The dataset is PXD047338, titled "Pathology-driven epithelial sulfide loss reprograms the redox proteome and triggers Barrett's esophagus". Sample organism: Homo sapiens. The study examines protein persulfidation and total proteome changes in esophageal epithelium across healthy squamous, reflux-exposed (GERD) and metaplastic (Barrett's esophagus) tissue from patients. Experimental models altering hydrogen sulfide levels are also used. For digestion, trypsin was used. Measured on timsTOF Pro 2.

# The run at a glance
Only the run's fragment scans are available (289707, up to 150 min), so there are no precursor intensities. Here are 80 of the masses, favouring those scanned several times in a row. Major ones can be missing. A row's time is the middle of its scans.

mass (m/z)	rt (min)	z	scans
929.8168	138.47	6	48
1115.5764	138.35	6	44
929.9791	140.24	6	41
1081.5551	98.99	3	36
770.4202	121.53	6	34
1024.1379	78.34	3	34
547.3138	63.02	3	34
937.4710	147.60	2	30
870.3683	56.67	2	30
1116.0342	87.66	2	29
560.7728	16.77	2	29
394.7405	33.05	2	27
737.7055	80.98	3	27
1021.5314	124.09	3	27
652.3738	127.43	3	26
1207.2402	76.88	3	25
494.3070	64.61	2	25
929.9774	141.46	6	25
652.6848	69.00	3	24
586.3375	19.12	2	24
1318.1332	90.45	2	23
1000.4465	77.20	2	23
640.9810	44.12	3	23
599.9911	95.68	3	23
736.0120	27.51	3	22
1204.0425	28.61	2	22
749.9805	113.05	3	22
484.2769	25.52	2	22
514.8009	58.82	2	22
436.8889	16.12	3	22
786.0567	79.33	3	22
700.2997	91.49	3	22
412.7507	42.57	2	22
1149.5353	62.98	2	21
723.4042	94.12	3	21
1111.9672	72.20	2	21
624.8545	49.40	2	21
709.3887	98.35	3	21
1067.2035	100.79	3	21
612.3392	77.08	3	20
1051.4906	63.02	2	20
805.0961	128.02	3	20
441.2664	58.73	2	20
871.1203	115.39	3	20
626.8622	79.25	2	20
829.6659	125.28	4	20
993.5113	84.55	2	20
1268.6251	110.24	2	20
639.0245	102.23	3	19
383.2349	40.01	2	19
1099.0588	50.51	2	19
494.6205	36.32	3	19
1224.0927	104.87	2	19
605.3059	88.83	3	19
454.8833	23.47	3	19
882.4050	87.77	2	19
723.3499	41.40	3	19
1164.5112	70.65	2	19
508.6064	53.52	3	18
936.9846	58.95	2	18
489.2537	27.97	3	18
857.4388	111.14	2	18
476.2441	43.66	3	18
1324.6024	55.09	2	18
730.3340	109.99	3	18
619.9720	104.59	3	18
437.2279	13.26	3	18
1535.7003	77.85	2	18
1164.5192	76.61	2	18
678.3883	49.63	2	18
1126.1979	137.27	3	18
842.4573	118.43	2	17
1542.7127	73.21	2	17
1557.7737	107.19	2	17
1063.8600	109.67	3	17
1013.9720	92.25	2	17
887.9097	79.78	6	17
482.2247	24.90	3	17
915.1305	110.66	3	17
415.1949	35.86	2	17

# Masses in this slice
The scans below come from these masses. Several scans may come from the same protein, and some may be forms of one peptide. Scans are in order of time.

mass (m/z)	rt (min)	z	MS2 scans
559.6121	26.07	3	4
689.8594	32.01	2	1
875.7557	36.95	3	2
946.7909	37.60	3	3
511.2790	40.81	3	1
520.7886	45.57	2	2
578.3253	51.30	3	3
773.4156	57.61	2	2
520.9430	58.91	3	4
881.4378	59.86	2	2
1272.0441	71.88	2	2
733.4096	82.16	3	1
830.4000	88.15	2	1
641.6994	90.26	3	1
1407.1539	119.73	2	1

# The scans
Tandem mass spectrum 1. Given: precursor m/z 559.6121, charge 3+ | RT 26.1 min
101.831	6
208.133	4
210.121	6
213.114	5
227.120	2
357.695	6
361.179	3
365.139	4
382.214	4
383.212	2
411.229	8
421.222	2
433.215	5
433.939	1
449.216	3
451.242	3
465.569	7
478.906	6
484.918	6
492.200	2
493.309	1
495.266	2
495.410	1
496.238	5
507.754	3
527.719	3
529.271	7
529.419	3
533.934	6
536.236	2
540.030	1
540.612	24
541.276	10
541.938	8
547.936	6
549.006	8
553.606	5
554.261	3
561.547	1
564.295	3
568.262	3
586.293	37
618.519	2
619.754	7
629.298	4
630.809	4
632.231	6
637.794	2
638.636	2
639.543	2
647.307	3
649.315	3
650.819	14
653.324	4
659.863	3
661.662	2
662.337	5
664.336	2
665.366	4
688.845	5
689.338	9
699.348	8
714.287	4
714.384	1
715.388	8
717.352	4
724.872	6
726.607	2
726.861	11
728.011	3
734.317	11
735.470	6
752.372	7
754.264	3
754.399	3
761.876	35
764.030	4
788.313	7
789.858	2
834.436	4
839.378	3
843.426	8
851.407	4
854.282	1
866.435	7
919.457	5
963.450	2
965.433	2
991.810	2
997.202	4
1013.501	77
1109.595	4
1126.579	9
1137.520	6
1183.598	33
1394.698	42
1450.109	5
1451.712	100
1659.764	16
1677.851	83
Identified fragments:
- y3 +GER, 361.179
- y5 +PA, 529.271
- y6 +G, 586.293
- y7 +K, 714.384
- y7^2, 357.695
- y8 +E, 843.426
- y10 +P[+15.9949]G, 1013.501
- y11 +I, 1126.579
- y12 +G, 1183.598
- y13^2 +N, 649.315
- y14 +P, 1394.698
- y15 +G, 1451.712
- y16^2 +A, 761.876
- b8, 664.336
- b11 +P[+15.9949]GE, 963.450
- y14-18^2, 688.845
- y14-17^2, 689.338
- y15-18^2, 717.352
- b8-17, 647.307
- precursor-18^3, 553.606
Call: GPAGPNGIP[+15.9949]GEKGPAGER
Match probability: 0.75

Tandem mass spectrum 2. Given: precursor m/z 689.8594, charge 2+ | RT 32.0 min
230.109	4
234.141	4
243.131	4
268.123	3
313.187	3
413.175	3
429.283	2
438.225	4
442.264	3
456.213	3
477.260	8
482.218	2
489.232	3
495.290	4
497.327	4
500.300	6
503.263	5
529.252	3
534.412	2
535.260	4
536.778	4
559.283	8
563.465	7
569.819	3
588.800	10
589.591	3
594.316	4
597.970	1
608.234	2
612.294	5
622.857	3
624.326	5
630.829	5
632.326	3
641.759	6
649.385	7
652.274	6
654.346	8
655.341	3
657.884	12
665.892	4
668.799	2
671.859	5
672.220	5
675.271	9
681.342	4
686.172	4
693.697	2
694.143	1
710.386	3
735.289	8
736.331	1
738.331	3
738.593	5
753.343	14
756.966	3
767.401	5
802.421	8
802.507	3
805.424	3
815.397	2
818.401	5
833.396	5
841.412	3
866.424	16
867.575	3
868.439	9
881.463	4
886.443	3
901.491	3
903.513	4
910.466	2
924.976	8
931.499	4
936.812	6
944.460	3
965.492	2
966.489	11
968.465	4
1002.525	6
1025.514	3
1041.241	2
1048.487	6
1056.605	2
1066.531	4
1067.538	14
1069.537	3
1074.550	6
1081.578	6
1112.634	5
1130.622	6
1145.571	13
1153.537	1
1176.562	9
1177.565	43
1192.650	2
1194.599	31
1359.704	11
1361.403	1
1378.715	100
Identified fragments:
- y2 +SK, 234.141
- y4 +KD, 477.260
- y6 +EM[+15.9949], 753.343
- y7 +I, 866.424
- y8 +V, 965.492
- y9 +T, 1066.531
- y10 +Q, 1194.599
- y11^2 +L, 654.346
- b3 +ALQ, 313.187
- b10, 1145.571
- y6-17, 736.331
- y7-64, 802.421
- y8-64, 901.491
- y10-17, 1177.565
- y10-18^2, 588.800
- b5-18, 495.290
- b10-64, 1081.578
- precursor-17^2, 681.342
- precursor, 1378.715
- internal LQTV, 442.264
- internal VIEM[+15.9949], 489.232
Call: ALQTVIEM[+15.9949]KDSK
Match probability: 0.99

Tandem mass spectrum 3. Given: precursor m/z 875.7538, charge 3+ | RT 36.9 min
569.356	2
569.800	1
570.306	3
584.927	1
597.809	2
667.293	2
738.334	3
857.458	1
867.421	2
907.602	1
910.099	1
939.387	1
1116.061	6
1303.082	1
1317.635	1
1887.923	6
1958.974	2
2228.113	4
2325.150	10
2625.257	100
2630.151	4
Identified fragments:
- y12^2, 597.809
- y19^2, 867.421
- y21 +GP, 1887.923
- y22 +A, 1958.974
- y25 +P[+15.9949]GV, 2228.113
- y26 +P, 2325.150
- b8, 667.293
- b9 +A, 738.334
- precursor, 2625.257
Call: GEGGPP[+15.9949]GVAGPP[+15.9949]GGSGPAGPP[+15.9949]GPQGVKGER
Match probability: 0.30

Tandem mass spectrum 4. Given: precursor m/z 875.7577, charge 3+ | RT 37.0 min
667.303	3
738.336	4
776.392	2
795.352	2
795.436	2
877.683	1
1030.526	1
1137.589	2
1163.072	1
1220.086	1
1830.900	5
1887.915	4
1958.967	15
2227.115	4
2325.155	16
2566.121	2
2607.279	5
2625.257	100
Identified fragments:
- y11, 1137.589
- y20, 1830.900
- y21 +G, 1887.915
- y22 +A, 1958.967
- y26, 2325.155
- y26^2, 1163.072
- y28^2 +GG, 1220.086
- b8, 667.303
- b9 +A, 738.336
- b10 +G, 795.352
- precursor, 2625.257
Call: GEGGPP[+15.9949]GVAGPP[+15.9949]GGSGPAGPP[+15.9949]GPQGVKGER
Match probability: 0.30

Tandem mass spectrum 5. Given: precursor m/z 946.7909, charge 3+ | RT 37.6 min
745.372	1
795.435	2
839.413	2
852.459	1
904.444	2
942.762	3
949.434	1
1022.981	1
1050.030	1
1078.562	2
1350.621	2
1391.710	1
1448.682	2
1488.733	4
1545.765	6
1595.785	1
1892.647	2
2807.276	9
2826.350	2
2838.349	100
Identified fragments:
- y8, 795.435
- y9 +G, 852.459
- y16, 1391.710
- y17 +P, 1488.733
- y18 +G, 1545.765
- b16, 1350.621
- b23-18^2, 949.434
- precursor, 2838.349
Call: GAP[+15.9949]GEKGEGGPP[+15.9949]GVAGPP[+15.9949]GGSGPAGPP[+15.9949]GPQGVK
Match probability: 0.30

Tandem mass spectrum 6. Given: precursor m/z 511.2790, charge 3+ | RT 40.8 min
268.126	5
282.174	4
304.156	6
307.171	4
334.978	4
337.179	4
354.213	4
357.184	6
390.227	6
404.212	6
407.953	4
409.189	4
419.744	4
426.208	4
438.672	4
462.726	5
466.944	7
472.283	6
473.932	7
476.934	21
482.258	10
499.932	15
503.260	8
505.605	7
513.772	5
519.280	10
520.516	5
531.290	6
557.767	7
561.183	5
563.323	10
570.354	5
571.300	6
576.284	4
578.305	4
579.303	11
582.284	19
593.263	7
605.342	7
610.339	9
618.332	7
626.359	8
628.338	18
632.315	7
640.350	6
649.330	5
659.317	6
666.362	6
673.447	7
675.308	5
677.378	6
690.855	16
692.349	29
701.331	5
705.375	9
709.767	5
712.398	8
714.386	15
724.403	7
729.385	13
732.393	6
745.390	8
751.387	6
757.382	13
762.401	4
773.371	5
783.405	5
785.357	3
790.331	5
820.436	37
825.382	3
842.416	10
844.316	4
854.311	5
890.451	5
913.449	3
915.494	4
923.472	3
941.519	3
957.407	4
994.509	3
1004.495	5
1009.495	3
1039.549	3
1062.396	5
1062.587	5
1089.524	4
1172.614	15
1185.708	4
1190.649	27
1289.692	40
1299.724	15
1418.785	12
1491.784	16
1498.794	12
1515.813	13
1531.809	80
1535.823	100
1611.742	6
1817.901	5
Identified fragments:
- y6, 692.349
- y7 +K, 820.436
- y9^2 +QL, 531.290
- y10 +E, 1190.649
- y11 +V, 1289.692
- b6, 712.398
- y3-17, 304.156
- y6-17, 675.308
- y10-18, 1172.614
- b5-17, 582.284
- precursor-17^3, 505.605
Call: NKVEQLKEELSSK
Match probability: 0.90

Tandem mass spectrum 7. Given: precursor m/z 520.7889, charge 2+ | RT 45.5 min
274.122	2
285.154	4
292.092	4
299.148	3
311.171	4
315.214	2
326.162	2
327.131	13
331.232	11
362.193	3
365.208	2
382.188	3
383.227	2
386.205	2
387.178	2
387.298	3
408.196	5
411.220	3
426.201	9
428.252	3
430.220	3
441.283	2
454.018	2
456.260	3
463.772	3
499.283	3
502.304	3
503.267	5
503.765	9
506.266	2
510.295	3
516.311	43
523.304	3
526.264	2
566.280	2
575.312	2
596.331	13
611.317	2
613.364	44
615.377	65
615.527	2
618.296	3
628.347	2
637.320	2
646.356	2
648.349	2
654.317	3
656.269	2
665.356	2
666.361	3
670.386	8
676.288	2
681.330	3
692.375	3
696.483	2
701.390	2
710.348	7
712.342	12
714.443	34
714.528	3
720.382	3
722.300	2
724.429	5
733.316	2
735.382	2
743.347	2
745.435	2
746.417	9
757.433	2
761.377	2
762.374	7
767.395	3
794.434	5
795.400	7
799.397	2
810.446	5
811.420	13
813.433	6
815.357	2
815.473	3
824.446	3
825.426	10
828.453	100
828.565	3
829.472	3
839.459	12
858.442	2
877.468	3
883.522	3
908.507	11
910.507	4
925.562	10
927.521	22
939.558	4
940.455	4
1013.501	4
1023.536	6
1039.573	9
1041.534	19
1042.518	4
Identified fragments:
- y3 +LAK, 331.232
- y5 +GQ, 516.311
- y6 +V, 615.377
- y7 +V, 714.443
- y9 +PN, 925.562
- b3 +DPN, 327.131
- b4 +V, 426.201
- b7 +VGQ, 710.348
- y4-18, 441.283
- y5-17, 499.283
- y9-17, 908.507
- internal VGQ, 285.154
- internal PNV, 311.171
Call: DPNVVGQLAK
Match probability: 0.99

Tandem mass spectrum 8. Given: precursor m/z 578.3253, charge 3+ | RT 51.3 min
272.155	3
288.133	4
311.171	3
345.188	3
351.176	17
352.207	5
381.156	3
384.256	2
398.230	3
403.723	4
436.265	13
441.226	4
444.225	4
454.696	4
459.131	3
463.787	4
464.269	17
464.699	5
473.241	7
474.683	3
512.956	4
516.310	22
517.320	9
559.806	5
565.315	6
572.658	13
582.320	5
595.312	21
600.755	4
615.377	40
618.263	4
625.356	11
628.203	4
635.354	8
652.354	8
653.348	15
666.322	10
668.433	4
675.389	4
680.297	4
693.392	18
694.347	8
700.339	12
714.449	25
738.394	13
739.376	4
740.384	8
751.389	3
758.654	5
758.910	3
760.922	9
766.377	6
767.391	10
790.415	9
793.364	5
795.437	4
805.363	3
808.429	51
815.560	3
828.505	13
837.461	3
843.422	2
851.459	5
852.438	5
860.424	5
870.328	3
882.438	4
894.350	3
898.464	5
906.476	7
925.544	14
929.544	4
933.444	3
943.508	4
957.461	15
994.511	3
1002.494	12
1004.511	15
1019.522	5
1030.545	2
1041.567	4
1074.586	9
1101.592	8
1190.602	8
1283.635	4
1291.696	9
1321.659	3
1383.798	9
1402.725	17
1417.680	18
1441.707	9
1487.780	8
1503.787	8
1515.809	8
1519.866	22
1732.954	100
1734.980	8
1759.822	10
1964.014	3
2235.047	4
Against scan 7, the neutral mass is about 692.39 Da heavier. Recurring here: that scan's y5, y6, y7 and y9. Shifted by that mass: that scan's b3 to 1019.522 (b10 here), b7 to 1402.725 (b14 here).
Identified fragments:
- y5, 516.310
- y6 +V, 615.377
- y7 +V, 714.449
- y8 +N, 828.505
- y9 +P, 925.544
- y12^2 +TKD, 635.354
- y14 +HL, 1519.866
- b4, 351.176
- b5 +L, 464.269
- b6 +T, 565.315
- b7 +K, 693.392
- b8 +D, 808.429
- b10 +PN, 1019.522
- b11^2 +V, 559.806
- b14 +VGQ, 1402.725
- b15 +L, 1515.809
- b7-18, 675.389
- b8-18, 790.415
- b10-17, 1002.494
- a5, 436.265
- precursor-17^3, 572.658
- precursor, 1732.954
- internal PNV, 311.171
Call: GGVHLTKDPNVVGQLAK
Match probability: 0.99

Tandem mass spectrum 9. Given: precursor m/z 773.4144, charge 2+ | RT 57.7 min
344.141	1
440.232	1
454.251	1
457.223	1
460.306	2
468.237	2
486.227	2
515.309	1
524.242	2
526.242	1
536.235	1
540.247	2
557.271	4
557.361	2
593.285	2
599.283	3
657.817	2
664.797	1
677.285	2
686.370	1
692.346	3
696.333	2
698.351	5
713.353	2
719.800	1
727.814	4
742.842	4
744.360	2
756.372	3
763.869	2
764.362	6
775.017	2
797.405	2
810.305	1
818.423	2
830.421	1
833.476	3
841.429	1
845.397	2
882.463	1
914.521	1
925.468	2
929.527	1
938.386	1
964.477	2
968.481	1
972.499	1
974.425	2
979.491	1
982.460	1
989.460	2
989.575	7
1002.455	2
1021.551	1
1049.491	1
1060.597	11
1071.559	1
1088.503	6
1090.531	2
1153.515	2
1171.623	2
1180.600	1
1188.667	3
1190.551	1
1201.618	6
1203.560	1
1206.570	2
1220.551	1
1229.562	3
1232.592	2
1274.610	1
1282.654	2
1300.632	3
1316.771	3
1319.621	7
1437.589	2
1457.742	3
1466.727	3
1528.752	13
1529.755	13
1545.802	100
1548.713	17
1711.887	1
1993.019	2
Identified fragments:
- y4, 460.306
- y5 +P, 557.361
- y7 +FE, 833.476
- y9 +GV, 989.575
- y10 +A, 1060.597
- y11 +Q, 1188.667
- y12 +K, 1316.771
- b4, 486.227
- b5 +A, 557.271
- b7 +GV, 713.353
- b9 +FE, 989.460
- b12 +PTI, 1300.632
- y8-18, 914.521
- y11-17, 1171.623
- b5-17, 540.247
- b7-17, 696.333
- b12-18, 1282.654
Call: DNKQAGVFEPTIVK
Match probability: 0.99

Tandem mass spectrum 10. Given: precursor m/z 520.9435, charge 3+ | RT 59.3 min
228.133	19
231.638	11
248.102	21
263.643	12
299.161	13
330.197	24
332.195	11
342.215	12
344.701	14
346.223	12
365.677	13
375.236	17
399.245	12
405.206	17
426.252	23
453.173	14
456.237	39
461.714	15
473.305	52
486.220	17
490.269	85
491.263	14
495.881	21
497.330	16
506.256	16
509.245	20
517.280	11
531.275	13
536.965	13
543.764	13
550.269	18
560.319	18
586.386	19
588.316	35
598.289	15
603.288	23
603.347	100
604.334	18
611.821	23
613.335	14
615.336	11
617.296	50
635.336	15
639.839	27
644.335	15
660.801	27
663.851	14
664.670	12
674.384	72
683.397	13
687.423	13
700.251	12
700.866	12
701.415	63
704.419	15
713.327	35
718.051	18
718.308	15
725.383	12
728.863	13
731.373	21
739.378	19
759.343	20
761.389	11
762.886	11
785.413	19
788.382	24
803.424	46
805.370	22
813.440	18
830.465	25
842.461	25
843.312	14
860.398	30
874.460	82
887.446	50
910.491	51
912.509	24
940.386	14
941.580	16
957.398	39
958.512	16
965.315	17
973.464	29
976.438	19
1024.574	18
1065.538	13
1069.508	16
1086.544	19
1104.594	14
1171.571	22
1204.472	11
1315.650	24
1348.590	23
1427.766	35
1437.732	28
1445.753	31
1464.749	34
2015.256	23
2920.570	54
Identified fragments:
- y3 +ISR, 375.236
- y4 +D, 490.269
- y5 +L, 603.347
- y6 +A, 674.384
- y7 +E, 803.424
- y8 +A, 874.460
- b3 +VNK, 342.215
- b5 +VM[+15.9949], 588.316
- b9, 958.512
- y7-18, 785.413
Call: VNKVM[+15.9949]VAEALDISR
Match probability: 0.90

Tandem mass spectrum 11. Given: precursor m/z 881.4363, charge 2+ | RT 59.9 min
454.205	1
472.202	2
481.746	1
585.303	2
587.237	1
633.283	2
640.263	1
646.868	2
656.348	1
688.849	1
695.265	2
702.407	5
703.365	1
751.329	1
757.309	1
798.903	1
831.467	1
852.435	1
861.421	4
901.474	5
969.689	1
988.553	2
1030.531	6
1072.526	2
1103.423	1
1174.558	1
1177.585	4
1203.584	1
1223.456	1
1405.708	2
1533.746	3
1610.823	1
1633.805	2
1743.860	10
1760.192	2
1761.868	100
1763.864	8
Identified fragments:
- y8, 901.474
- y9 +E, 1030.531
- y10 +F, 1177.585
- y12 +DL, 1405.708
- y12^2, 703.365
- y13 +Q, 1533.746
- b4, 472.202
- precursor, 1761.868
Call: EVQDLFEAQGNDRLK
Match probability: 0.90

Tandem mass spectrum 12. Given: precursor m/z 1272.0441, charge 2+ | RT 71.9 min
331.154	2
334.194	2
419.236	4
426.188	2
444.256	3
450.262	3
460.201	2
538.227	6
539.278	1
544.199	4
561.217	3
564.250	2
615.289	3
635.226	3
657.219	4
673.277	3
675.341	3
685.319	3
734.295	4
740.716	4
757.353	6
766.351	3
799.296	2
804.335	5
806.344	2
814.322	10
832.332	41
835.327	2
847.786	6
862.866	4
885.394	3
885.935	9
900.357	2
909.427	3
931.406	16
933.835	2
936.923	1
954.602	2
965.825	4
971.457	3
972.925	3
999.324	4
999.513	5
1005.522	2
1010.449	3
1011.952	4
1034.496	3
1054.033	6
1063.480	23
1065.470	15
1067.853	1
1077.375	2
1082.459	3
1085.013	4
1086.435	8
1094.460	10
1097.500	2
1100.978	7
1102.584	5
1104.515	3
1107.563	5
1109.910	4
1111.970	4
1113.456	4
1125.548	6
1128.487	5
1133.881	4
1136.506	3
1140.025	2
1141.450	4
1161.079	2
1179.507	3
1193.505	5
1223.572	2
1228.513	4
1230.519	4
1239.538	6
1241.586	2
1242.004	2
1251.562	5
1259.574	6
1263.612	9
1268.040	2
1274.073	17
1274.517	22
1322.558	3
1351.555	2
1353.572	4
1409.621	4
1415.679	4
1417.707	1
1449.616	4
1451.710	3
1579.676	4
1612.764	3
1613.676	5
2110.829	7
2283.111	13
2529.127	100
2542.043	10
Identified fragments:
- y4, 538.227
- y11, 1063.480
- y14 +QEE, 1449.616
- b4, 561.217
- b7 +DGV, 832.332
- b8 +V, 931.406
- b9 +Y, 1094.460
- b11 +QE, 1351.555
- b7-18, 814.322
- a7, 804.335
Call: [+42.0106]-M[+15.9949]ELEDGVVYQEEPGGSGAVM[+15.9949]SER
Match probability: 0.90

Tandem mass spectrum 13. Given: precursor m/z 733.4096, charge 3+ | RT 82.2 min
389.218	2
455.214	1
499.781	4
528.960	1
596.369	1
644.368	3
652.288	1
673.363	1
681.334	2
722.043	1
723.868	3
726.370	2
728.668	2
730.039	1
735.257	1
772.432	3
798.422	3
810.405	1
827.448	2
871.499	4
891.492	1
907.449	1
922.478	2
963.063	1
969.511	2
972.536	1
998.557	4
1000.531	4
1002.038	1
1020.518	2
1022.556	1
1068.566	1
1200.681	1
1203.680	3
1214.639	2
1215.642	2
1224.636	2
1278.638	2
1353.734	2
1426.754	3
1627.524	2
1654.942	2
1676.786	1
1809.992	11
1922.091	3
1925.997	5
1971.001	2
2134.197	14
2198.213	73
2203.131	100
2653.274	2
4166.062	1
Identified fragments:
- y5, 644.368
- y8 +PEK, 998.557
- y8^2, 499.781
- y10 +TD, 1214.639
- y14^2, 827.448
- y16 +GV, 1809.992
- b3 +M[+15.9949]KL, 389.218
- b6 +GVQ, 673.363
- b7 +V, 772.432
- b8 +V, 871.499
- b13, 1426.754
- precursor, 2198.213
- y10 isotope, 1215.642
Call: M[+15.9949]KLGVQVVITDPEKLDQIR
Match probability: 0.90

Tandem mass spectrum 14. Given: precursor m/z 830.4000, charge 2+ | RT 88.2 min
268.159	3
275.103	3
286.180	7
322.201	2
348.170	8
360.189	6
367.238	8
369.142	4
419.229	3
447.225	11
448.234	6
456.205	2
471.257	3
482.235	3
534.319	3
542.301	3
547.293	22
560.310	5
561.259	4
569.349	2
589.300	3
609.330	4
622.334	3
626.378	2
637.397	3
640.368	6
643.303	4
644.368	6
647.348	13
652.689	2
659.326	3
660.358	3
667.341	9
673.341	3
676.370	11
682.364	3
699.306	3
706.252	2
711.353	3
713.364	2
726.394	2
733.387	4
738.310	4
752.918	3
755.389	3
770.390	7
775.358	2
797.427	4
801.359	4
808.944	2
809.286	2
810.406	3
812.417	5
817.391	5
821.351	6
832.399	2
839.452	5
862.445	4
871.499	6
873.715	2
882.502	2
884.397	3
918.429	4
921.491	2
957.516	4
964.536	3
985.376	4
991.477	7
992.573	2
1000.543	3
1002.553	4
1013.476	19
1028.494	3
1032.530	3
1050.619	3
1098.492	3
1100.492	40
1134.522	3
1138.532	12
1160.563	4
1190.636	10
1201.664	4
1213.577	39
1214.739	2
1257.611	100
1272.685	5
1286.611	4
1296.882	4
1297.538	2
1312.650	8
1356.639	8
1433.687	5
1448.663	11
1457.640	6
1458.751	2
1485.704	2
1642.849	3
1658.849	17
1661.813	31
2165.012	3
Identified fragments:
- y5, 713.364
- y6 +G, 770.390
- y9 +GGE, 1013.476
- y10 +S, 1100.492
- y11 +I, 1213.577
- y12 +V, 1312.650
- b4, 447.225
- b5 +I, 560.310
- b6 +S, 647.348
- b14, 1485.704
- b5-18, 542.301
- b7-64, 640.368
- a4, 419.229
Call: SM[+15.9949]LVISGGEGYIDFR
Match probability: 0.99

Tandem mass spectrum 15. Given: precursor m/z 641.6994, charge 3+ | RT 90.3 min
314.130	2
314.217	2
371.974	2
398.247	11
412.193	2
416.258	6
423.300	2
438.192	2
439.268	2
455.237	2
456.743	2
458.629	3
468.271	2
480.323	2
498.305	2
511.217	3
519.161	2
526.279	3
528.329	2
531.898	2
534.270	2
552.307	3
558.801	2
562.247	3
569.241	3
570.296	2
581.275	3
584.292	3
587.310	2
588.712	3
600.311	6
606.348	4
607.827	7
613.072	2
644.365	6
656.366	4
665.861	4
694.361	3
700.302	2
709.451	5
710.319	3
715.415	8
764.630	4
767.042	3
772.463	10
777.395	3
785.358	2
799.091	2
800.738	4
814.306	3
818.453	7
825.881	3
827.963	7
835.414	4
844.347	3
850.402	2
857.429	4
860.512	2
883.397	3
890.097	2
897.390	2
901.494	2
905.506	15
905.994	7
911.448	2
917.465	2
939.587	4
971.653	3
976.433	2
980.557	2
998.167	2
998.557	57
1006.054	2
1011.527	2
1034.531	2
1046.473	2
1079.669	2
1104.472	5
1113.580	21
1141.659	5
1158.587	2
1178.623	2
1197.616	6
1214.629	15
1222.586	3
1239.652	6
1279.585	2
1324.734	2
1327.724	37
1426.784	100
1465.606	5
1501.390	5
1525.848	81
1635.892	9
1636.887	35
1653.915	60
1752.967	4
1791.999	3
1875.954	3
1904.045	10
Against scan 13, the neutral mass is about 275.13 Da lighter. Shared peaks include that scan's y5, y8 and y10.
Identified fragments:
- y3 +QIR, 416.258
- y5 +LD, 644.365
- y6 +K, 772.463
- y7 +E, 901.494
- y8 +P, 998.557
- y9 +D, 1113.580
- y10 +T, 1214.629
- y10^2, 607.827
- y11 +I, 1327.724
- y12 +V, 1426.784
- y13 +V, 1525.848
- y14 +Q, 1653.915
- y15 +V, 1752.967
- y16^2 +G, 905.506
- b4, 398.247
- b7 +VVI, 709.451
- b15, 1635.892
- b15^2, 818.453
- y8-18, 980.557
- y10-17, 1197.616
- y14-17, 1636.887
- y16-18, 1791.999
- internal TDP, 314.130
Call: LGVQVVITDPEKLDQIR
Match probability: 0.99

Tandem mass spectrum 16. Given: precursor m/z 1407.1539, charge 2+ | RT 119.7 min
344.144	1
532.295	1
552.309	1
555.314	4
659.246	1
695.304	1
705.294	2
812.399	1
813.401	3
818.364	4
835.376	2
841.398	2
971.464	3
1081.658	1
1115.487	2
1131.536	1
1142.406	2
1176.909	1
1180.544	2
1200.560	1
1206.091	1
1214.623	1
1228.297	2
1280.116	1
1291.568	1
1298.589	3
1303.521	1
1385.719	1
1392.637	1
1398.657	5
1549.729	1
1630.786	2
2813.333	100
Identified fragments:
- y5, 555.314
- y7 +EE, 813.401
- y9 +SA, 971.464
- y12 +DPD, 1298.589
- b3 +LDD, 344.144
- b7, 835.376
- b14, 1630.786
- b7-17, 818.364
- precursor-17^2, 1398.657
Call: LDDYLNTPLLDEIDPDSAEEPPVSR
Match probability: 0.90

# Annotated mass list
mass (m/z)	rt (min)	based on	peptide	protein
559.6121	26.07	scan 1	GPAGPNGIP[+15.9949]GEKGPAGER (uncertain)	COL3A1, if the peptide is right
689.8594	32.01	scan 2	ALQTVIEM[+15.9949]KDSK	ERC1
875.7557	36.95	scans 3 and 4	GEGGPP[+15.9949]GVAGPP[+15.9949]GGSGPAGPP[+15.9949]GPQGVKGER (only a guess)	COL3A1, if the peptide is right
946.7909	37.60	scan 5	GAP[+15.9949]GEKGEGGPP[+15.9949]GVAGPP[+15.9949]GGSGPAGPP[+15.9949]GPQGVK (only a guess)	COL3A1, if the peptide is right
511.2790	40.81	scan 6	NKVEQLKEELSSK	ERC1
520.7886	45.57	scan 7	DPNVVGQLAK	SUCLG2
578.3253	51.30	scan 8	GGVHLTKDPNVVGQLAK	SUCLG2
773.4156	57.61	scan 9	DNKQAGVFEPTIVK	TCP1
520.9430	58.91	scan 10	VNKVM[+15.9949]VAEALDISR	SUCLG2
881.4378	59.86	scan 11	EVQDLFEAQGNDRLK	UNC45A
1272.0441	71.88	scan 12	[+42.0106]-M[+15.9949]ELEDGVVYQEEPGGSGAVM[+15.9949]SER	SPAG9
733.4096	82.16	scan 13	M[+15.9949]KLGVQVVITDPEKLDQIR	TCP1
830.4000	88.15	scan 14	SM[+15.9949]LVISGGEGYIDFR	SPAG9
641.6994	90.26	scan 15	LGVQVVITDPEKLDQIR	TCP1
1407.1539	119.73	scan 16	LDDYLNTPLLDEIDPDSAEEPPVSR	CLIC2

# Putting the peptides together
- Scans 2 and 6: 2 peptides of ELKS/Rab6-interacting/CAST family member 1 (ERC1, Q8IUD2). These scans cover residues 379-390 and 438-450 of its 1116 residues.
- Scans 7, 8 and 10: 3 peptides of Succinate--CoA ligase [GDP-forming] subunit beta, mitochondrial (SUCLG2, Q96I99). These scans cover residues 102-118 and 137-150 of its 432 residues.
- Scans 9, 13 and 15: 3 peptides of T-complex protein 1 subunit alpha (TCP1, P17987). These scans cover residues 246-264 and 497-510 of its 556 residues.
- Scans 12 and 14: 2 peptides of C-Jun-amino-terminal kinase-interacting protein 4 (SPAG9, O60271). These scans cover residues 1-23 and 1268-1282 of its 1321 residues.